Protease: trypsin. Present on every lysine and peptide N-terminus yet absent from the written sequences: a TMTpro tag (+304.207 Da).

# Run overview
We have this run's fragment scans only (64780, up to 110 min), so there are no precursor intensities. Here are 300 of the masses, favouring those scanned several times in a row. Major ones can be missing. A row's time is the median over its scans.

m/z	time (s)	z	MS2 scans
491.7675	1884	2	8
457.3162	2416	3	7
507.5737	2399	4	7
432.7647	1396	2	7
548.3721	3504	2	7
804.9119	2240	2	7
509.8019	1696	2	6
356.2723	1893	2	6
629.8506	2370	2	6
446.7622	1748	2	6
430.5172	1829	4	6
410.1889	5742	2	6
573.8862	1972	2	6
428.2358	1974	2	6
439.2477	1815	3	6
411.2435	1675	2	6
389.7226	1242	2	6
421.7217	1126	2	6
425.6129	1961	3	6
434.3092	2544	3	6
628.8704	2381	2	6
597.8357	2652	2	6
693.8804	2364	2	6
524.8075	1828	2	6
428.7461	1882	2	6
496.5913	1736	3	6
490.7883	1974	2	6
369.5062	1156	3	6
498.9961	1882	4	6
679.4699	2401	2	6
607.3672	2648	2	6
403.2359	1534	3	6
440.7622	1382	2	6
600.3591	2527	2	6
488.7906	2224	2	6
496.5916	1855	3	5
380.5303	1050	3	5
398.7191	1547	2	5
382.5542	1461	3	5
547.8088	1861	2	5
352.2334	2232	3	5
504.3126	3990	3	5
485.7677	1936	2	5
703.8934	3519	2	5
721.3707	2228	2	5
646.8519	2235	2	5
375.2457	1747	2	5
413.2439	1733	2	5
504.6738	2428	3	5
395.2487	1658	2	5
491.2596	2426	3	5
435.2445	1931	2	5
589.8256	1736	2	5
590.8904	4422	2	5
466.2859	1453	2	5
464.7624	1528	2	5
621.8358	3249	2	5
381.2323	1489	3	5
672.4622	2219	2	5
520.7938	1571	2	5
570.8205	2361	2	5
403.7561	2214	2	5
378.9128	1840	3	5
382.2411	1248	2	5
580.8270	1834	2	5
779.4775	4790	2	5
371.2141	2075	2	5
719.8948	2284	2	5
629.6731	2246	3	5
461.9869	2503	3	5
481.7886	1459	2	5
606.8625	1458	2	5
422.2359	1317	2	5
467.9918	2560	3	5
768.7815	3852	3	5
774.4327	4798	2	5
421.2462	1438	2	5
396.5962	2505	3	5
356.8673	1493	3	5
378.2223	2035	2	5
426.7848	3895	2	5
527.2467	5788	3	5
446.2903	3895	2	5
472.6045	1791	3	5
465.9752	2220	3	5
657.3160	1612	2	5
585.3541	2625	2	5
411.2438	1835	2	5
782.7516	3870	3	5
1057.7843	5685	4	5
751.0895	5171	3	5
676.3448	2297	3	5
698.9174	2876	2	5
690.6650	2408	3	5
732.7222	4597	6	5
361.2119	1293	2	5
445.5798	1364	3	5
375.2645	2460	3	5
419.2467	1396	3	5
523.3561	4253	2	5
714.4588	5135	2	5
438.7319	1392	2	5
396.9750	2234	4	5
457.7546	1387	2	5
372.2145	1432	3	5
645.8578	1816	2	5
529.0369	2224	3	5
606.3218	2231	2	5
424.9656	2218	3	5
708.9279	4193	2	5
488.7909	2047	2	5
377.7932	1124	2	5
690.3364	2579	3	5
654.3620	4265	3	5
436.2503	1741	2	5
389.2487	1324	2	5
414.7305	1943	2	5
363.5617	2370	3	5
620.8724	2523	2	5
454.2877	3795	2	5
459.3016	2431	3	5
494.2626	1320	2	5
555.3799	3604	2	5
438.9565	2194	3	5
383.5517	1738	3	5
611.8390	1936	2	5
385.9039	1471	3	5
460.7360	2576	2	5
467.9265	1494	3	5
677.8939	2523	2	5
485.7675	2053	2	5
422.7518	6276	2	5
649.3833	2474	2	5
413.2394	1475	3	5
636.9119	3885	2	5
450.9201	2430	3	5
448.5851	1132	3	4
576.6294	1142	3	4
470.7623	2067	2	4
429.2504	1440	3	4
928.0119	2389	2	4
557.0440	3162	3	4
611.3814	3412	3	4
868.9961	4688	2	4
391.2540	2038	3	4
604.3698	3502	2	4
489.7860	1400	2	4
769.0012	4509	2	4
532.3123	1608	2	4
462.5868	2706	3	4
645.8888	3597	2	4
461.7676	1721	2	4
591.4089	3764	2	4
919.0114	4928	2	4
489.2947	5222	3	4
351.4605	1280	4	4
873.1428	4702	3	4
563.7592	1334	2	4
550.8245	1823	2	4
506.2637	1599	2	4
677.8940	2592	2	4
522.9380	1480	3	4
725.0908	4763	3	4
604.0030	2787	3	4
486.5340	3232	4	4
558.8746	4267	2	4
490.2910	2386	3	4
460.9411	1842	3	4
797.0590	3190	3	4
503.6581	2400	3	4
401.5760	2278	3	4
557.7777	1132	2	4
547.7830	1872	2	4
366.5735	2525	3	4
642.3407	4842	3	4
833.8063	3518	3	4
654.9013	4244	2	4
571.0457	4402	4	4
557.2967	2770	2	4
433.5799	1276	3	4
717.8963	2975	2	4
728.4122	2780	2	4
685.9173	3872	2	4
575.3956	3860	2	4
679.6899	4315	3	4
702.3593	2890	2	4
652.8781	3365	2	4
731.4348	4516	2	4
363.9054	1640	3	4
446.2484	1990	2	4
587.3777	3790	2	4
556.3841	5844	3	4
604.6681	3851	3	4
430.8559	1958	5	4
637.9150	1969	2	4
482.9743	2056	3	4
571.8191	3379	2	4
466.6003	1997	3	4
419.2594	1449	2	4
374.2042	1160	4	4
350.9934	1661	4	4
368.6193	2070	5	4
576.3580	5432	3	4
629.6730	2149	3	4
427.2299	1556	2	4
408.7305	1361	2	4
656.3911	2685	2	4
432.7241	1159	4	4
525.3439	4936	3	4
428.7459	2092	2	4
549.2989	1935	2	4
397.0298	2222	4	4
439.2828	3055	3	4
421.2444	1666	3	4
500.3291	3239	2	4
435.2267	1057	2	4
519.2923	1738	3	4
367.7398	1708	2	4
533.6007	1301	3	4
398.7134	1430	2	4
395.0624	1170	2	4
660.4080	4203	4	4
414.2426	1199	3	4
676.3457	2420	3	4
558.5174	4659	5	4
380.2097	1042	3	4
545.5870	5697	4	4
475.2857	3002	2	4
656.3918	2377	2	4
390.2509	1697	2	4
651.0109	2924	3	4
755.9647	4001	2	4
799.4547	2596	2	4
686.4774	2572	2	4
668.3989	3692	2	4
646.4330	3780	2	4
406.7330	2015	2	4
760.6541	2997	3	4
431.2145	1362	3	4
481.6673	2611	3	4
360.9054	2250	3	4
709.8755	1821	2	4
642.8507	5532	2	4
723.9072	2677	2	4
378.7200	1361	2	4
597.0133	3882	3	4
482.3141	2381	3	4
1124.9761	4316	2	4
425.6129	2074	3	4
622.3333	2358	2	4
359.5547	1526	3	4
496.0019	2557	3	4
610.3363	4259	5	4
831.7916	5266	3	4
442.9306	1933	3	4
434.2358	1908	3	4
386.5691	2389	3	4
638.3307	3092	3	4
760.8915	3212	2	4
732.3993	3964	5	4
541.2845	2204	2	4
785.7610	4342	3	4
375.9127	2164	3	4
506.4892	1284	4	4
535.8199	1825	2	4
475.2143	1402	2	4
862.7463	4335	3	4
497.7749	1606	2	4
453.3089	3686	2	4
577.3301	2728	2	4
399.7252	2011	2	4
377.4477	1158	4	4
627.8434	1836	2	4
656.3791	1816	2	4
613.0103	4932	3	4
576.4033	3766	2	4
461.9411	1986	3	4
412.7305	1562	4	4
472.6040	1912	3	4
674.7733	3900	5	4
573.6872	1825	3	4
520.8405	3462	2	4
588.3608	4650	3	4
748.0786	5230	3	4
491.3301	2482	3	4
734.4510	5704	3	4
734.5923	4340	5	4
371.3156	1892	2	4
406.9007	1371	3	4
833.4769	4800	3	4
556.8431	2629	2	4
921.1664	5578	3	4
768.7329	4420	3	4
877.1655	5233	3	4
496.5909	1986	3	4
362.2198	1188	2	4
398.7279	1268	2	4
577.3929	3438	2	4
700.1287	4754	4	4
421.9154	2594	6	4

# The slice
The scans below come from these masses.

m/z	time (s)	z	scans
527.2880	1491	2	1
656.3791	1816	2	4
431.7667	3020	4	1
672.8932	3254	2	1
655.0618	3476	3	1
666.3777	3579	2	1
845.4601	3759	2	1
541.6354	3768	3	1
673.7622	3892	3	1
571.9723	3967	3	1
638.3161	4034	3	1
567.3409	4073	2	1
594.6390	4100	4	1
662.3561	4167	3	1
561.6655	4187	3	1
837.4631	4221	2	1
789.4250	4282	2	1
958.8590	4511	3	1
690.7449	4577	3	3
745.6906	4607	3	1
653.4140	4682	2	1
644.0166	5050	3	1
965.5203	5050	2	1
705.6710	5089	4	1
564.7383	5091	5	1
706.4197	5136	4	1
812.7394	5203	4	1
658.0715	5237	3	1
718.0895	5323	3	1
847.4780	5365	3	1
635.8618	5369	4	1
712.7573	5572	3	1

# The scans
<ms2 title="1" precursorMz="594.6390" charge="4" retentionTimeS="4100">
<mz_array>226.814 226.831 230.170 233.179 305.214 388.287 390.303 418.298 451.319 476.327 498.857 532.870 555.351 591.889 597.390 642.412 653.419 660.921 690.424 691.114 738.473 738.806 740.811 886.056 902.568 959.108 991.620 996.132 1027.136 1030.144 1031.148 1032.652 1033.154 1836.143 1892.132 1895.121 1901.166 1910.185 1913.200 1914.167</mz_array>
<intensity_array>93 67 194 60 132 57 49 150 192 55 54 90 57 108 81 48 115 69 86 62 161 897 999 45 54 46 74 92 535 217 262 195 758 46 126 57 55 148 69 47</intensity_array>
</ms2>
Peak labels: y1 +K 451.319, y3^2+ +LK 498.857, y5^2+ +GE 591.889, y9^3+ 653.419, b1 +I 418.298, b3^2+ +TK 476.327, b4^2+ +L 532.870, b5^2+ +E 597.390, b7^2+ +GE 690.424, b9^3+ +LK 642.412, a1 390.303, intact tag 305.214
First choice: ITKLEGELKK
Conf.: 0.99

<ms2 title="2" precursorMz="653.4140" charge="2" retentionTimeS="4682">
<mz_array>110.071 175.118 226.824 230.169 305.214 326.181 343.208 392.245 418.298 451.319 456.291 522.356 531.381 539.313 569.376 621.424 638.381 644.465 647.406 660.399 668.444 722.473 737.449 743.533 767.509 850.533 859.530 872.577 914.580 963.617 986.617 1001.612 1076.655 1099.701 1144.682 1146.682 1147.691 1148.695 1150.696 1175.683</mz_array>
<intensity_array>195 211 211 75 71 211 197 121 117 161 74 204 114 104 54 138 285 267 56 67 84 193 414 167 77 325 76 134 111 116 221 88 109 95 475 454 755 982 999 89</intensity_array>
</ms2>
Peak labels: y1 +R 175.118, y3 +PA 343.208, y4 +I 456.291, y5 +I 569.376, y6 +V 668.444, y7 +V 767.509, y8 +F 914.580, b1 +S 392.245, b2 +F 539.313, b3 +V 638.381, b4 +V 737.449, b5 +I 850.533, b6 +I 963.617, y3-NH3 326.181, intact tag 305.214
First choice: SFVVIIPAR
Conf.: 0.99

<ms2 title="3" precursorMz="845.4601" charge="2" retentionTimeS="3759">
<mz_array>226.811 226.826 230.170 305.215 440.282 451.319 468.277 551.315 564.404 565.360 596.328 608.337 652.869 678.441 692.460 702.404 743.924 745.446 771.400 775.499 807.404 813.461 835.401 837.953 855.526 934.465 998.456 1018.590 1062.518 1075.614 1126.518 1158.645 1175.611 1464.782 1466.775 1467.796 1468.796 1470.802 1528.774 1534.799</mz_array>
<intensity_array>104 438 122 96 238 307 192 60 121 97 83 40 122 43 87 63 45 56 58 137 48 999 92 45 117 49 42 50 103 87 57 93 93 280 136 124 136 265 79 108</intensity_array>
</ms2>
Peak labels: y1 +K 451.319, y2 +L 564.404, y3 +Q 692.460, y4 +Y 855.526, y5 +Y 1018.590, y6 +G 1075.614, b1 +Y 468.277, b4 +M[Oxidation]GY 835.401, b5 +Y 998.456, b6 +Q 1126.518, y7-CH4SO 1158.645, b2-CH4SO 551.315, b3-CH4SO 608.337, b4-CH4SO 771.400, b5-CH4SO 934.465, b6-CH4SO 1062.518, b7-CH4SO 1175.611, a1 440.282, a4 807.404, p-CH4SO^2+ 813.461, intact tag 305.215
First choice: YM[Oxidation]GYYQLK
Conf.: 0.99

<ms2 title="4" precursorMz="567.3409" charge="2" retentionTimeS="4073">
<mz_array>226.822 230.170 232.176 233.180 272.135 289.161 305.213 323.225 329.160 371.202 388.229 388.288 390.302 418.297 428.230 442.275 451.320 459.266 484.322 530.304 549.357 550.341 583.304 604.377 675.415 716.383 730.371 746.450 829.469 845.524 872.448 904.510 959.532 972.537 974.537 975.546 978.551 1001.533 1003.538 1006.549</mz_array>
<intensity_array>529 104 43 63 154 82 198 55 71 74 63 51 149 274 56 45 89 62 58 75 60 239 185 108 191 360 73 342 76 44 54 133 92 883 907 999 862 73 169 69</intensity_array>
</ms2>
Peak labels: y3 +GGR 289.161, y4 +V 388.229, y5 +A 459.266, y6 +A 530.304, y7 +W 716.383, b1 +I 418.297, b2 +W 604.377, b3 +A 675.415, b4 +A 746.450, b5 +V 845.524, y3-NH3 272.135, y4-NH3 371.202, a1 390.302, internal-WAA 329.160, internal-WAAV 428.230, intact tag 305.213
First choice: IWAAVGGR
Conf.: 0.50
Not ruled out: LWAAVGGR [0.50]
I/L variants: identical fragment masses.

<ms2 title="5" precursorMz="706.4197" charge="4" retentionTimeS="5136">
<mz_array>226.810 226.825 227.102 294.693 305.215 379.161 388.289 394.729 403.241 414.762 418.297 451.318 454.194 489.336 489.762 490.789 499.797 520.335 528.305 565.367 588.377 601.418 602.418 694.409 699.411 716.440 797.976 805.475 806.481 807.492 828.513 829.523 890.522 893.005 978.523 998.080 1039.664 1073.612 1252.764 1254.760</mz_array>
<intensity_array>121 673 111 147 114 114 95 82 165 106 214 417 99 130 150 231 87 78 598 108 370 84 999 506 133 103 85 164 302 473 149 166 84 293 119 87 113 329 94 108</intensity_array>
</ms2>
Peak labels: y1 +K 451.318, y2 +H 588.377, y2^2+ 294.693, y3 +Q 716.440, y4 +I 829.523, y6 +PI 1039.664, y6^2+ 520.335, b1 +L 418.297, b2 +F 565.367, b3 +E 694.409, b4 +I 807.492, b8^2+ 797.976, y3-NH3 699.411, y11-H2O^2+ 998.080, intact tag 305.215
First choice: LFEIPEKEWPIIQHK via the M+3 peak
Conf.: 0.90

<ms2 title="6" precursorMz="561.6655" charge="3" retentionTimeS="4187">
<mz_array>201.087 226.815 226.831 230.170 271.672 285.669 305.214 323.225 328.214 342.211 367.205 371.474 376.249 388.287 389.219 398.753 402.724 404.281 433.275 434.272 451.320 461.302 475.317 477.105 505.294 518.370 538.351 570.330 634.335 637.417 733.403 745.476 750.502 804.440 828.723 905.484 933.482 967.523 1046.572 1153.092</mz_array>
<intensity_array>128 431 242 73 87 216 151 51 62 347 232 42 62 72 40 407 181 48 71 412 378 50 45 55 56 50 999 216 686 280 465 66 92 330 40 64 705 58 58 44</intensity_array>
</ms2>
Peak labels: y1 +K 451.320, y2 +S 538.351, y3 +V 637.417, y4 +L 750.502, b2 +EA 505.294, b3 +E 634.335, b4 +V 733.403, b5 +A 804.440, b6 +E 933.482, b7 +L 1046.572, a6 905.484, internal-AE 201.087, intact tag 305.214
First choice: EAEVAELVSK
Conf.: 0.99

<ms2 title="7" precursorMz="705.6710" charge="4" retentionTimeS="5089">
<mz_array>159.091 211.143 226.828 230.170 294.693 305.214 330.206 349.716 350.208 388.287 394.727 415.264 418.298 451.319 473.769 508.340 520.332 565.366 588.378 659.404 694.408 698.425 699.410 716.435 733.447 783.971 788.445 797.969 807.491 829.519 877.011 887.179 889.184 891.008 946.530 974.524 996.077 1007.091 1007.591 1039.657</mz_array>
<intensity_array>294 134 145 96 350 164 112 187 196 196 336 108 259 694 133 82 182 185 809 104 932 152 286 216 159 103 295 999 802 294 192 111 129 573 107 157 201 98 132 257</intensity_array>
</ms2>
Peak labels: y1 +K 451.319, y2 +H 588.378, y2^2+ 294.693, y3 +Q 716.435, y4 +I 829.519, y4^2+ 415.264, y6 +PI 1039.657, y6^2+ 520.332, y11^2+ 1007.091, b1 +L 418.298, b2 +F 565.366, b3 +E 694.408, b4 +I 807.491, b7^2+ +PEK 733.447, b8^2+ +E 797.969, b9^2+ +W 891.008, b11^2+ +PI 996.077, y3-H2O 698.425, y3-NH3 699.410, y3-NH3^2+ 350.208, internal-IP 211.143, internal-PEK 659.404, internal-PEKE 788.445, internal-PEKEW 974.524, Imm-W 159.091, intact tag 305.214, y11^2+ isotope 1007.591
First choice: LFEIPEKEWPIIQHK
Conf.: 0.99

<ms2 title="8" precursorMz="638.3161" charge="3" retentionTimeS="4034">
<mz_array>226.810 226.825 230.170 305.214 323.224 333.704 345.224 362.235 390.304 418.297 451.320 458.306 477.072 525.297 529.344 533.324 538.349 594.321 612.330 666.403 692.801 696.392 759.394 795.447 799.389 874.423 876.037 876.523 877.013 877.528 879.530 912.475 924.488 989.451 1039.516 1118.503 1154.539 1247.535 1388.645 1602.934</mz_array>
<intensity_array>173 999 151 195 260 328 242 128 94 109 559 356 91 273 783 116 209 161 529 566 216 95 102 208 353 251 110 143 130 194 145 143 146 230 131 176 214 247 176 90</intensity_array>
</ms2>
Peak labels: y3 +GLR 345.224, y4 +L 458.306, y5 +A 529.344, y6 +H 666.403, y6^2+ 333.704, y7 +E 795.447, y8 +E 924.488, y9 +D 1039.516, y10 +D 1154.539, y12 +SF 1388.645, b1 +G 362.235, b2 +Y 525.297, b3 +S 612.330, b4 +F 759.394, b5 +D 874.423, b6 +D 989.451, b7 +E 1118.503, b8 +E 1247.535, b9^2+ +H 692.801, b3-H2O 594.321, intact tag 305.214
First choice: GYSFDDEEHALGLR
Conf.: 0.99

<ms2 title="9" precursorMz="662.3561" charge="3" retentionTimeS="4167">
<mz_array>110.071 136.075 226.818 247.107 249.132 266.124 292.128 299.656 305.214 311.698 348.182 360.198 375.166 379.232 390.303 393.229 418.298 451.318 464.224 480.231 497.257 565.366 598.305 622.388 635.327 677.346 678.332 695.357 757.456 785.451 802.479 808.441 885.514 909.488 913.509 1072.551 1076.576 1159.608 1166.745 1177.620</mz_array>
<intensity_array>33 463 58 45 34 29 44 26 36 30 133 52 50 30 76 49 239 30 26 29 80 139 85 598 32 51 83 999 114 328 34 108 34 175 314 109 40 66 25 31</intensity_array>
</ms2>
Peak labels: y3 +QGR 360.198, y4 +H 497.257, y4^2+ 249.132, y5 +T 598.305, y5^2+ 299.656, y6 +P 695.357, y6^2+ 348.182, y7 +I 808.441, y8 +T 909.488, y9 +Y 1072.551, b1 +I 418.298, b2 +F 565.366, b3 +G 622.388, b4 +Y 785.451, b5 +Q 913.509, b6 +Y 1076.576, b7 +T 1177.620, y4-NH3 480.231, y6-H2O 677.346, y6-NH3 678.332, b7-H2O 1159.608, a1 390.303, a4 757.456, a5 885.514, internal-HQ 266.124, internal-YQ 292.128, internal-PTHQ 464.224, Imm-H 110.071, Imm-Y 136.075, intact tag 305.214
First choice: IFGYQYTIPTHQGR
Conf.: 0.99

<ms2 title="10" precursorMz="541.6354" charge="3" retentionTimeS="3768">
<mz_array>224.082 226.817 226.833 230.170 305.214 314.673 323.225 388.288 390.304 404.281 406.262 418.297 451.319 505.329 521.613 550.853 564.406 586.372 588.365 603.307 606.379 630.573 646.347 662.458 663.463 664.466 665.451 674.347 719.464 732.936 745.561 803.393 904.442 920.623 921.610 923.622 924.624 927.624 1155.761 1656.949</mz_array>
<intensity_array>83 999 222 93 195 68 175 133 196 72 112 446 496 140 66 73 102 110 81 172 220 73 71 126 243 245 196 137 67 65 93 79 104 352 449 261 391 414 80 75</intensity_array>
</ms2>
Peak labels: y5 603.307, y6 +A 674.347, y7 +E 803.393, y8 +T 904.442, b1 +T 406.262, b2 +V 505.329, b3 +T 606.379, b4 +L 719.464, b3-H2O 588.365, intact tag 305.214
First choice: TVTLTEAGEELR
Conf.: 0.90

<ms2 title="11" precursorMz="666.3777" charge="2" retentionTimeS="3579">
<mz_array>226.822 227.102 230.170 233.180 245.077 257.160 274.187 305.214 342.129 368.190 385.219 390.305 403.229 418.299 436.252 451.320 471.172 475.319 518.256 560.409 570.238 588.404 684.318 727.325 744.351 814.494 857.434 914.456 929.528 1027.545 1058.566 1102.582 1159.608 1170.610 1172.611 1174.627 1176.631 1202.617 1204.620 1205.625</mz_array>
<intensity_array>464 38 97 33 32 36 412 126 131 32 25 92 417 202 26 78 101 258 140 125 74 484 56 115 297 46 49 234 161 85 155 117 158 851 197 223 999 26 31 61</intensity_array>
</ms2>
Peak labels: y2 +VR 274.187, y3 +E 403.229, y4 +D 518.256, y6 +PE 744.351, y7 +I 857.434, y8 +G 914.456, b1 +L 418.299, b2 +G 475.319, b3 +I 588.404, b5 +PE 814.494, b6 +D 929.528, b7 +E 1058.566, y2-NH3 257.160, y3-H2O 385.219, y6-NH3 727.325, a1 390.305, a3 560.409, internal-PE 227.102, internal-ED 245.077, internal-PED 342.129, internal-PEDE 471.172, internal-PEDEV 570.238, intact tag 305.214
First choice: LGIPEDEVR
Conf.: 0.99

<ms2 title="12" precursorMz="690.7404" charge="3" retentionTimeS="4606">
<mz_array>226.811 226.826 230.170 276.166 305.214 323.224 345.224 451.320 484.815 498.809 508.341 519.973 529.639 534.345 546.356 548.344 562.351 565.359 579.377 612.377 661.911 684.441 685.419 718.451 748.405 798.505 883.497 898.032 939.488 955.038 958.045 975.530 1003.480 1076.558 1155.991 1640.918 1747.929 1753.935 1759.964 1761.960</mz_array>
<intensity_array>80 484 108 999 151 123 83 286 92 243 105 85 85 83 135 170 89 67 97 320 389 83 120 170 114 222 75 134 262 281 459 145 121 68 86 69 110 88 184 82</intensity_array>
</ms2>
Peak labels: y2 +TR 276.166, y6 748.405, y8 +QV 975.530, b3^2+ +KQM 498.809, b4^2+ +V 548.344, b5^2+ +Q 612.377, b6^2+ +V 661.911, b7^2+ +I 718.451, b10^2+ +MLD 898.032, intact tag 305.214
First choice: KQMVQVIMLDTR
Conf.: 0.99

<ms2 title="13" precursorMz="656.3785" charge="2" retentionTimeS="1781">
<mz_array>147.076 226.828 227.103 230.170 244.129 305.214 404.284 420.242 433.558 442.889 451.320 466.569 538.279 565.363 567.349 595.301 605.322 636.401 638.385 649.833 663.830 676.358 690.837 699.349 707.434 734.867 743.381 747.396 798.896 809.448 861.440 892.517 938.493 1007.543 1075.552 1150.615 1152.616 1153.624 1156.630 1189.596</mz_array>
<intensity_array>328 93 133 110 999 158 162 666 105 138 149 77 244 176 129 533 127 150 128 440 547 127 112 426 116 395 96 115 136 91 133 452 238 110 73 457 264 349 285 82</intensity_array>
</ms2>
Peak labels: y1 +K 451.320, y2 +N 565.363, y3 +A 636.401, y4 +A 707.434, y6 +GQ 892.517, b1 +N[Deamidated] 420.242, b3 +GQ 605.322, b4 +A 676.358, b5 +A 747.396, b6 +N 861.440, intact tag 305.214
First choice: N[Deamidated]GQAANK
Conf.: 0.99

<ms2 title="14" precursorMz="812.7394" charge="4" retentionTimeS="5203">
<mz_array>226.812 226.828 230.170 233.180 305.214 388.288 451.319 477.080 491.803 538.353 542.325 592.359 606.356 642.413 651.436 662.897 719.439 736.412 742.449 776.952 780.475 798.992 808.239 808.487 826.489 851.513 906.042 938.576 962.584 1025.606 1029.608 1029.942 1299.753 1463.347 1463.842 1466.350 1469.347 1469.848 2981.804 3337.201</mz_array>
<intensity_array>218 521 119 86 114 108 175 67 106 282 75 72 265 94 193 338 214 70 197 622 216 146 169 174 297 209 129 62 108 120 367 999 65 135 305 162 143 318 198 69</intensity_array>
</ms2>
Peak labels: y1 +K 451.319, y2 +S 538.353, y3 +L 651.436, y4 +E 780.475, y5 +A 851.513, y6^2+ +K 642.413, y8^2+ +AE 742.449, y9^2+ +I 798.992, y11^2+ +DV 906.042, y12^2+ +I 962.584, b3^2+ +MNK 491.803, b4^2+ +T 542.325, b5^2+ +Q 606.356, b6^2+ +L 662.897, b7^2+ +I 719.439, b8^2+ +D 776.952, b9^2+ +V 826.489, p-H2O^4+ 808.239, p-NH3^4+ 808.487, intact tag 305.214
First choice: MNKTQLIDVIAEKAELSK
Conf.: 0.99

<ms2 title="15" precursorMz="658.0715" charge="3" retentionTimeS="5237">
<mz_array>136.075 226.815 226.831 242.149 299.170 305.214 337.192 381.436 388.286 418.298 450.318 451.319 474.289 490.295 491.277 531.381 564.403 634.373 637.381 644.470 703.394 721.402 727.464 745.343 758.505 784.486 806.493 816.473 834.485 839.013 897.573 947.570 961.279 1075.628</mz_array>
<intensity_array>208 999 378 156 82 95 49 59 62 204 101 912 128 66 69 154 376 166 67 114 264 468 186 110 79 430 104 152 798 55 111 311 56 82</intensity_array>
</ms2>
Peak labels: y1 +K 451.319, y2 +L 564.403, y3 +Y 727.464, y4 +G 784.486, y5 +L 897.573, b1 +L 418.298, b3 +TN[Deamidated] 634.373, b4 +S 721.402, b5 +I 834.485, b6 +I 947.570, b7 +Q 1075.628, b4-H2O 703.394, b5-H2O 816.473, a5 806.493, internal-IQ 242.149, internal-QLG 299.170, Imm-Y 136.075, intact tag 305.214
First choice: LTN[Deamidated]SIIQLGYLK
Conf.: 0.98

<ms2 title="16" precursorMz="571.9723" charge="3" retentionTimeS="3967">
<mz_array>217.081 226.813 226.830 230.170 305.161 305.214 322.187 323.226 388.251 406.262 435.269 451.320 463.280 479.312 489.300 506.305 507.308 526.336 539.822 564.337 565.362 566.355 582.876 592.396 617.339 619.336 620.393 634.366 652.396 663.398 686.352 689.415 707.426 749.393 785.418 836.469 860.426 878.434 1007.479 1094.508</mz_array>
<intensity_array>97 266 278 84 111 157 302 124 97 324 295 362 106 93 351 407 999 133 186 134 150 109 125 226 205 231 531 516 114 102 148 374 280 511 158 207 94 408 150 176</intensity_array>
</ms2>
Peak labels: y2 +FR 322.187, y3 +L 435.269, y4 +A 506.305, y5 +Q 634.366, y6 +D 749.393, y7 +E 878.434, y8 +E 1007.479, y9 +S 1094.508, b1 +T 406.262, b2 +T 507.308, b3 +L 620.393, b4 +S 707.426, b5 +E 836.469, y2-NH3 305.161, y5-NH3 617.339, y7-H2O 860.426, b2-H2O 489.300, b4-H2O 689.415, a2 479.312, a3 592.396, internal-SE 217.081, intact tag 305.214
First choice: TTLSEEDQALFR
Conf.: 0.99

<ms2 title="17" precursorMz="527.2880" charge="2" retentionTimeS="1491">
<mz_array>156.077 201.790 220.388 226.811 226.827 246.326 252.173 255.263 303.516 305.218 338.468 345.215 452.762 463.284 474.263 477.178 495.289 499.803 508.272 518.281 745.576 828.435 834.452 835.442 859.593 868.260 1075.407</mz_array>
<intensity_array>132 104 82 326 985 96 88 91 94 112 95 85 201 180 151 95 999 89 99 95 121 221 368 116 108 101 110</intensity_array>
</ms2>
Peak labels: none
First choice: no peptide assigned

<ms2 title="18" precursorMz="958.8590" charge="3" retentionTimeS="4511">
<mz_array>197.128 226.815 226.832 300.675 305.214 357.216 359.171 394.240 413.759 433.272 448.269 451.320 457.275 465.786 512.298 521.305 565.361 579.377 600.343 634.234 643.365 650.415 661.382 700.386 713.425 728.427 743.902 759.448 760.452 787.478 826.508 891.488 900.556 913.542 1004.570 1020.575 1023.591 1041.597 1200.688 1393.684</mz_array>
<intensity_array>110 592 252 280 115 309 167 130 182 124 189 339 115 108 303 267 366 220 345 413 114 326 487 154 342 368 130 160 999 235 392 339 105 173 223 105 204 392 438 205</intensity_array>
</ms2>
Peak labels: y1 +K 451.320, y2 +N 565.361, y3 +Y 728.427, y4 +Y 891.488, y5 +L 1004.570, y7 +PV 1200.688, b3 +TGH 600.343, b3^2+ 300.675, b4 +L 713.425, b4^2+ 357.216, b5 +L 826.508, b5^2+ 413.759, b6 +S 913.542, b6^2+ 457.275, b7 +Q 1041.597, b7^2+ 521.305, b9^2+ +PF 643.365, b10^2+ +N 700.386, b11^2+ +S 743.902, b6-H2O^2+ 448.269, b7-H2O 1023.591, b7-H2O^2+ 512.298, internal-PV 197.128, internal-PFN 359.171, intact tag 305.214
First choice: TGHLLSQPFNSSTPVLYYNK
Conf.: 0.99
Likely interfering peptide: QLDVPYEEDVIANADIHAQK (3+), giving y2 579.377, y3 650.415, b3 661.382, b4 760.452, y4 787.478, y5 900.556, b6 1020.575, b9 1393.684

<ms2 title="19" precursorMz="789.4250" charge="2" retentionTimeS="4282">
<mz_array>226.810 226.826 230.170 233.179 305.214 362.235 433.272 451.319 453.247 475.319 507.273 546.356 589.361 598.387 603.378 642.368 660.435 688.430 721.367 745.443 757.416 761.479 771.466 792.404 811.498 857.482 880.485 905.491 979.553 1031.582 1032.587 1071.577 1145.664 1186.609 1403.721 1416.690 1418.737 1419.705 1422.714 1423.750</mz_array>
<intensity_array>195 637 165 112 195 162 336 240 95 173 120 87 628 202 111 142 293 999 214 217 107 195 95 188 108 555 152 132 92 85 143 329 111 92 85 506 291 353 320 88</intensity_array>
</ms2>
Peak labels: y8 857.482, y10 +VD 1071.577, y11 +D 1186.609, b2 +SD 507.273, b4 +VD 721.367, b5 +A 792.404, b6 +L 905.491, b11 1403.721, intact tag 305.214
First choice: SDVDALVNAVDR
Conf.: 0.99
Likely interfering peptide: QLGYNVFK (2+), giving y1 451.319, b2 546.356, y2 598.387, b3 603.378, y4 811.498, b5 880.485, b6 979.553, y6 1031.582

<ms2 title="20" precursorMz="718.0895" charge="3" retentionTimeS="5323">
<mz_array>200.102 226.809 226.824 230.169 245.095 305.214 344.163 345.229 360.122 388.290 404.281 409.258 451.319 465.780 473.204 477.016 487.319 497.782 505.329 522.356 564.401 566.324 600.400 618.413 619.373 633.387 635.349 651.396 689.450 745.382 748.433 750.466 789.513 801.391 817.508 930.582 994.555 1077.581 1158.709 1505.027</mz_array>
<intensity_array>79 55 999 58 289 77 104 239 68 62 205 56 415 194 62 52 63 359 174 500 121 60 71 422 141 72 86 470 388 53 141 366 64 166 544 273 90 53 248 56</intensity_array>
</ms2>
Peak labels: y1 +K 451.319, y2 +A 522.356, y3 +E 651.396, y4 +V 750.466, y6 +PM[Oxidation] 994.555, y6^2+ 497.782, b1 +V 404.281, b2 +T 505.329, b3 +L 618.413, b4 +A 689.450, b5 +Q 817.508, b8 +LLD 1158.709, y3-H2O 633.387, y6-CH4SO^2+ 465.780, b2-H2O 487.319, b3-H2O 600.400, a5 789.513, internal-AQ 200.102, internal-PM[Oxidation] 245.095, internal-PM[Oxidation]V 344.163, internal-DPM[Oxidation] 360.122, internal-LDPM[Oxidation] 473.204, intact tag 305.214
First choice: VTLAQLLDPM[Oxidation]VEAK
Conf.: 0.99

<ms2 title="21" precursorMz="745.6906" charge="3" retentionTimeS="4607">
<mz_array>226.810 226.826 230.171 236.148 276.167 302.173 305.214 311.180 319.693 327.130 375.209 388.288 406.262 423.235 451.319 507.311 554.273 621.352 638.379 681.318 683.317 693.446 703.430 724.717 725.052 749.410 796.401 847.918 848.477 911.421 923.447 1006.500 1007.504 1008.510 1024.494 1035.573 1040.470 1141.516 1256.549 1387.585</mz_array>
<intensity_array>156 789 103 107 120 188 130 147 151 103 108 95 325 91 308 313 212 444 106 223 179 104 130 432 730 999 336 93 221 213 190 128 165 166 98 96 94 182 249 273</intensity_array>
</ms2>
Peak labels: y2 +TR 276.167, y3 +F 423.235, y4 +M 554.273, y5 +E 683.317, y6 +L 796.401, y7 +D 911.421, y8 +E 1040.470, y9 +T 1141.516, y10 +D 1256.549, y11 +M 1387.585, b1 +T 406.262, b2 +T 507.311, b3 +N 621.352, b4 +Q 749.410, b5 +V 848.477, intact tag 305.214
First choice: TTNQVMDTEDLEMFTR
Conf.: 0.99

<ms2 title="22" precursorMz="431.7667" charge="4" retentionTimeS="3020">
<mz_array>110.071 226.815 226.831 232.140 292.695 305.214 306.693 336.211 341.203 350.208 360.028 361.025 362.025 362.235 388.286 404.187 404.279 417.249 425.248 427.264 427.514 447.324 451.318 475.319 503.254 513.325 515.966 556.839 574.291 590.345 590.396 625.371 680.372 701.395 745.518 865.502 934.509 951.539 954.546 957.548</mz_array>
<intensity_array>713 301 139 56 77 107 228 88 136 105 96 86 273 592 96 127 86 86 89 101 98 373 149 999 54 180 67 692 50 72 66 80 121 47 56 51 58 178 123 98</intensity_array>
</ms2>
Peak labels: y1 +K 451.318, y6^2+ 513.325, y7^2+ +S 556.839, y8^2+ +H 625.371, y8^3+ 417.249, b1 +G 362.235, b2 +L 475.319, b3^2+ +H 306.693, b4^2+ +S 350.208, b9^3+ 425.248, y2-NH3 590.396, b4-H2O^2+ 341.203, a2 447.324, p-H2O^4+ 427.264, p-NH3^4+ 427.514, Imm-H 110.071, intact tag 305.214
First choice: GLHSAFTVRK
Conf.: 0.99

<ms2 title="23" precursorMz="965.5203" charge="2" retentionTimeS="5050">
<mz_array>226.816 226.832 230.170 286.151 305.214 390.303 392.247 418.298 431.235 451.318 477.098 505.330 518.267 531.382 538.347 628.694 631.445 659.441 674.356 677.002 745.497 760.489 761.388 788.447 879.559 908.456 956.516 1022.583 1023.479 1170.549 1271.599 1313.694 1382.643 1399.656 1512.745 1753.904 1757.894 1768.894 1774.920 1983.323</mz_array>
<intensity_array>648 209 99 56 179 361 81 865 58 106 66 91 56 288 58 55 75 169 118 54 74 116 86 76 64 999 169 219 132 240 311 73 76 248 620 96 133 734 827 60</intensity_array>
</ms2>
Peak labels: y4 431.235, y5 +S 518.267, y7 +GV 674.356, y8 +S 761.388, y9 +F 908.456, y10 +D 1023.479, y11 +F 1170.549, y12 +T 1271.599, y13 +Q 1399.656, y14 +L 1512.745, b1 +I 418.298, b2 +L 531.382, b3 +Q 659.441, b4 +T 760.489, b6 +FD 1022.583, b9 +FSG 1313.694, y3-NH3 286.151, y13-NH3 1382.643, a1 390.303, a3 631.445, p-H2O^2+ 956.516, intact tag 305.214
First choice: ILQTFDFSGVSQGAR
Conf.: 0.99

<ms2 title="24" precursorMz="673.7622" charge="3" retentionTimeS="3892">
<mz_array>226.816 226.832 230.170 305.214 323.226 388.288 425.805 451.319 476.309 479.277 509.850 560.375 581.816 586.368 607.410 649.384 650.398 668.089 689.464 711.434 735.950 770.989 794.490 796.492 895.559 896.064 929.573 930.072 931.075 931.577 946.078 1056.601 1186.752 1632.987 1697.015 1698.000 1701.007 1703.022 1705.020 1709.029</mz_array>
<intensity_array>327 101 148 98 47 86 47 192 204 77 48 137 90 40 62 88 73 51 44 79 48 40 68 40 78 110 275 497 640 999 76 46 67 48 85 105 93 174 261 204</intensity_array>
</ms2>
Peak labels: y1 +K 451.319, y3 +GV 607.410, y7 1056.601, b2^2+ +KI 425.805, b5^2+ +IGE[Cation:Na] 586.368, b6^2+ +Q 650.398, p-NH3^3+ 668.089, intact tag 305.214
First choice: KIIGEQLGVK with a sodium ion in place of a proton (+21.982 Da) (unlocalised)
Conf.: 0.40

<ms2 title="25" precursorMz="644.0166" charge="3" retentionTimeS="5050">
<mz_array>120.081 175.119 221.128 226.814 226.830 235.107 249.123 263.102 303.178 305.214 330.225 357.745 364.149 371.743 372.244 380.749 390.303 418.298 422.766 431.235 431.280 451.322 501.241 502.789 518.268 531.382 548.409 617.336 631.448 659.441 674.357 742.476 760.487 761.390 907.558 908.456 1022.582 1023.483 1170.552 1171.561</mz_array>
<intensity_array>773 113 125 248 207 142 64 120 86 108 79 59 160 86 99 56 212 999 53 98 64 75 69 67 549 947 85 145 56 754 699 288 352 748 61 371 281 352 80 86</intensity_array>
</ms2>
Same neutral mass as scan 23, at another charge and at about the same time. Shared peaks include that scan's b6, y4, y5, y7, y8, y9, y10 and y11.
Peak labels: y1 +R 175.119, y3 +GA 303.178, y4 +Q 431.235, y5 +S 518.268, y6 +V 617.336, y7 +G 674.357, y8 +S 761.390, y9 +F 908.456, y10 +D 1023.483, y11 +F 1170.552, b1 +I 418.298, b2 +L 531.382, b3 +Q 659.441, b4 +T 760.487, b5 +F 907.558, b6 +D 1022.582, y5-NH3 501.241, b4-H2O 742.476, a1 390.303, a3 631.448, internal-TF-CO 221.128, internal-FS 235.107, internal-TF 249.123, internal-FD 263.102, internal-TFD 364.149, Imm-F 120.081, intact tag 305.214, y11 isotope 1171.561
First choice: ILQTFDFSGVSQGAR
Conf.: 0.99

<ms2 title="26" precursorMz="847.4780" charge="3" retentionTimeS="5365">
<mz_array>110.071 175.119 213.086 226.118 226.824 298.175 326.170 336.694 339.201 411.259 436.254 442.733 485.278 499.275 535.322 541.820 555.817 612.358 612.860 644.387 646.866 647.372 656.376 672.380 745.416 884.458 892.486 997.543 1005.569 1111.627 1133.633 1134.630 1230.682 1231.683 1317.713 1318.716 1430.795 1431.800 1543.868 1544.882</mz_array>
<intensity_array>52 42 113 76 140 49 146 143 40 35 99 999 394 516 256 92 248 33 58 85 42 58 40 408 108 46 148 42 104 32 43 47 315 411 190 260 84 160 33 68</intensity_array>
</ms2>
Peak labels: y1 +R 175.119, y7 745.416, y8 +F 892.486, y9 +L 1005.569, y10 +Q 1133.633, y11 +P 1230.682, y12 +S 1317.713, y13 +L 1430.795, y14 +I 1543.868, b1 +M 436.254, b2 +V 535.322, b3 +H 672.380, b3^2+ 336.694, b5 +PD 884.458, b5^2+ 442.733, b6 +I 997.543, b6^2+ 499.275, b7^2+ +I 555.817, b8^2+ +L 612.358, b9-H2O^2+ 646.866, a3 644.387, internal-PD 213.086, internal-PQ 226.118, internal-LSP 298.175, internal-PDI 326.170, internal-PQL 339.201, internal-ILSP 411.259, Imm-H 110.071, b9-H2O^2+ isotope 647.372, y10 isotope 1134.630, y11 isotope 1231.683, y12 isotope 1318.716
First choice: MVHPDIILSPQLFGSEILAR
Conf.: 0.99

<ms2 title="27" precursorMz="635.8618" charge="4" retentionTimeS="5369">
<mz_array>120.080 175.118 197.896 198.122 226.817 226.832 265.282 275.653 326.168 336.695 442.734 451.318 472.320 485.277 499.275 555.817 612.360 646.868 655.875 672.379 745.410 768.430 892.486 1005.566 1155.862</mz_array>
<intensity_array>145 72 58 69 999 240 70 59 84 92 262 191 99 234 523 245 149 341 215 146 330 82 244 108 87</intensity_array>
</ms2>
The same neutral mass as scan 26, at another charge and at about the same time. Shared peaks include that scan's b5^2+, b6^2+, b7^2+, b8^2+, y1, y7, y8 and y9.
Peak labels: y1 +R 175.118, y4 +ILA 472.320, y7 +GSE 745.410, y8 +F 892.486, y9 +L 1005.566, b3 +MVH 672.379, b3^2+ 336.695, b5^2+ +PD 442.734, b6^2+ +I 499.275, b7^2+ +I 555.817, b8^2+ +L 612.360, b9^2+ +S 655.875, b11^2+ +PQ 768.430, b9-H2O^2+ 646.868, internal-PDI 326.168, Imm-F 120.080
First choice: MVHPDIILSPQLFGSEILAR
Conf.: 0.99

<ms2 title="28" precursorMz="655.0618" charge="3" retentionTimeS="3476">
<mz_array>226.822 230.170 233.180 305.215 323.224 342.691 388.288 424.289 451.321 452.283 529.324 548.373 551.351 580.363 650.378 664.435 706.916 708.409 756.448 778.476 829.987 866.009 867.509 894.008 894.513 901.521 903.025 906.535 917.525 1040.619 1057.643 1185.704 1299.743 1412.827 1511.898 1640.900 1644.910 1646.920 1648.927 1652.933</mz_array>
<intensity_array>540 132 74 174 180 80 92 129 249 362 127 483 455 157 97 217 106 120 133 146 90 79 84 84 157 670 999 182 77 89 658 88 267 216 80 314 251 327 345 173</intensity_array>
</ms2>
Peak labels: y1 +K 451.321, y2 +P 548.373, y7 1057.643, y7^2+ 529.324, y8 +Q 1185.704, y9 +N 1299.743, y9^2+ 650.378, y10 +L 1412.827, y10^2+ 706.916, y11 +V 1511.898, y11^2+ 756.448, b1 +F 452.283, b2 +V 551.351, b3 +L 664.435, b4 +N 778.476, b5 +Q 906.535, b10^2+ 708.409, y7-NH3 1040.619, a1 424.289, intact tag 305.215
First choice: FVLNQPANARPK
Conf.: 0.99

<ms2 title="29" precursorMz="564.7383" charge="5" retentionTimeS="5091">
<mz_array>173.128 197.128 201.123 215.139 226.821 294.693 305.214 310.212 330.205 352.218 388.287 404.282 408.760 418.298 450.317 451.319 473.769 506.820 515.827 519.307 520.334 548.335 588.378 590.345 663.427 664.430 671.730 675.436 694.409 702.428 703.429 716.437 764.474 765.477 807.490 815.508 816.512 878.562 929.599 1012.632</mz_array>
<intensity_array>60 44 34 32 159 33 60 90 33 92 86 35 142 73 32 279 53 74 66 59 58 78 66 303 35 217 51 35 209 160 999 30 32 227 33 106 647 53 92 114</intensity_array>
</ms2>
Same neutral mass as scan 7, in a different charge state and at about the same time. Recurring here: that scan's b1, b3, b4, y1, y2, y2^2+, y3 and y6^2+.
Peak labels: y1 +K 451.319, y2 +H 588.378, y2^2+ 294.693, y3 +Q 716.437, y6^2+ +PII 520.334, y11^3+ 671.730, b1 +L 418.298, b3 +FE 694.409, b4 +I 807.490, intact tag 305.214
First choice: LFEIPEKEWPIIQHK
Conf.: 0.99
Likely interfering peptide: VDALLLTVNK (3+), giving b2 519.307, b3 590.345, y3 664.430, b4 703.429, y4 765.477, b5 816.512, y5 878.562, b6 929.599

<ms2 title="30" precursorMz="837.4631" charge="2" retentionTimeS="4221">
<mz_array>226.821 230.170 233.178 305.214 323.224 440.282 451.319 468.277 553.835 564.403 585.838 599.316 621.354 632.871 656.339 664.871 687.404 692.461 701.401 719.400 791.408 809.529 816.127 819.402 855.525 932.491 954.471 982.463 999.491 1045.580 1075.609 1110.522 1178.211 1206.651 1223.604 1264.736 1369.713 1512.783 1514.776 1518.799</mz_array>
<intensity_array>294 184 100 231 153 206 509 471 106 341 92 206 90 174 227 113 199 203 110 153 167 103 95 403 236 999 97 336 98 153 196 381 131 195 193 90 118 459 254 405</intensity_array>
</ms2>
Relative to scan 3, the neutral mass is about 15.99 Da lighter. Shared peaks include scan 3's b1, y1, y2, y3, y4 and y6. Shifted by that mass: scan 3's b4 to 819.402, b5 to 982.463, b6 to 1110.522.
Peak labels: y1 +K 451.319, y2 +L 564.403, y3 +Q 692.461, y4 +Y 855.525, y6 +GY 1075.609, y7 +M 1206.651, b1 +Y 468.277, b2 +M 599.316, b3 +G 656.339, b4 +Y 819.402, b5 +Y 982.463, b6 +Q 1110.522, b7 +L 1223.604, a1 440.282, a4 791.408, a5 954.471, intact tag 305.214
First choice: YMGYYQLK
Conf.: 0.99

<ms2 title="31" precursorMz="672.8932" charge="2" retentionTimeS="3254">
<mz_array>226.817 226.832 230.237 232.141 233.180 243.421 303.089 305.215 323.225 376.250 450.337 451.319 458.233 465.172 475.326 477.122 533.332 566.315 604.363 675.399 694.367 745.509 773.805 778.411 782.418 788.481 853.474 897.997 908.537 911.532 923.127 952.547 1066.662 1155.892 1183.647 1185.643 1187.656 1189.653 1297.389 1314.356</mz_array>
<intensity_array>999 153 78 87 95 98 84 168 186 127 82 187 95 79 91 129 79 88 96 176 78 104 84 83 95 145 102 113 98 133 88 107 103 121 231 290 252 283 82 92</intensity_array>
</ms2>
Peak labels: y2 +GR 232.141, y4 +PE 458.233, y9 911.532, b3 +EAV 604.363, b4 +A 675.399, b5 +I 788.481, intact tag 305.215
First choice: EAVAIVPEGR
Conf.: 0.90

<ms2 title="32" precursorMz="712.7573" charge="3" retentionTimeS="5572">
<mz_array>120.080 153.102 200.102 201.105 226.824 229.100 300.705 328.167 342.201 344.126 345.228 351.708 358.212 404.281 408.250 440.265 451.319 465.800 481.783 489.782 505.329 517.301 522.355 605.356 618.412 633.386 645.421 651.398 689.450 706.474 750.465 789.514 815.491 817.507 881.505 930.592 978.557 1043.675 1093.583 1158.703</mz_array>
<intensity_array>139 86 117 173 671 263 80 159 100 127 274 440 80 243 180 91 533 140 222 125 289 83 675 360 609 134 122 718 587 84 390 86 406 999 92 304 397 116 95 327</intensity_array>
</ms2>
Compared with scan 20, this peptide measures about 16.00 Da lighter. Shared peaks include that scan's b3, b4, b5, b8, y1, y2, y3 and y4. Moved by the same mass, divided by the ion's charge: scan 20's y6 to 978.557, y6^2+ to 489.782.
Peak labels: y1 +K 451.319, y2 +A 522.355, y3 +E 651.398, y4 +V 750.465, y5 +M 881.505, y6 +P 978.557, y6^2+ 489.782, y7 +D 1093.583, b1 +V 404.281, b2 +T 505.329, b3 +L 618.412, b4 +A 689.450, b5 +Q 817.507, b6 +L 930.592, b7 +L 1043.675, b8 +D 1158.703, y3-H2O 633.386, a5 789.514, internal-AQ 200.102, internal-PM-CO 201.105, internal-PM 229.100, internal-PMV 328.167, internal-LLD 342.201, internal-DPM 344.126
First choice: VTLAQLLDPMVEAK
Conf.: 0.99

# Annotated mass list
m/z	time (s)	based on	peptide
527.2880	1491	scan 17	unknown
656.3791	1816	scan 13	N[Deamidated]GQAANK
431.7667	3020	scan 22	GLHSAFTVRK
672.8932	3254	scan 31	EAVAIVPEGR
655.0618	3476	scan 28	FVLNQPANARPK
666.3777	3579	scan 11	LGIPEDEVR
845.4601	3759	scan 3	YM[Oxidation]GYYQLK
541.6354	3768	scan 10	TVTLTEAGEELR
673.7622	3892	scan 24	KIIGEQLGVK and a sodium ion in place of a proton (+21.982 Da), position not fixed by the fragments (only a guess)
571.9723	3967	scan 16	TTLSEEDQALFR
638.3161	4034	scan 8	GYSFDDEEHALGLR
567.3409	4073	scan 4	IWAAVGGR (I or L uncertain)
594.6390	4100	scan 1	ITKLEGELKK
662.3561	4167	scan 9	IFGYQYTIPTHQGR
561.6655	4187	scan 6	EAEVAELVSK
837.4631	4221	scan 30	YMGYYQLK
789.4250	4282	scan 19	SDVDALVNAVDR
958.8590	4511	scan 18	TGHLLSQPFNSSTPVLYYNK
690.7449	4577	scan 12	KQMVQVIMLDTR
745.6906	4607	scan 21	TTNQVMDTEDLEMFTR
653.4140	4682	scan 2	SFVVIIPAR
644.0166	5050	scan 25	ILQTFDFSGVSQGAR
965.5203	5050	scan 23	ILQTFDFSGVSQGAR
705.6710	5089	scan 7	LFEIPEKEWPIIQHK
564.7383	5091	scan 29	LFEIPEKEWPIIQHK
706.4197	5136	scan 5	LFEIPEKEWPIIQHK via the M+3 peak
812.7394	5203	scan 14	MNKTQLIDVIAEKAELSK
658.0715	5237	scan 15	LTN[Deamidated]SIIQLGYLK
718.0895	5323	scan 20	VTLAQLLDPM[Oxidation]VEAK
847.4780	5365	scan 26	MVHPDIILSPQLFGSEILAR
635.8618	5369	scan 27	MVHPDIILSPQLFGSEILAR
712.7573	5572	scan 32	VTLAQLLDPMVEAK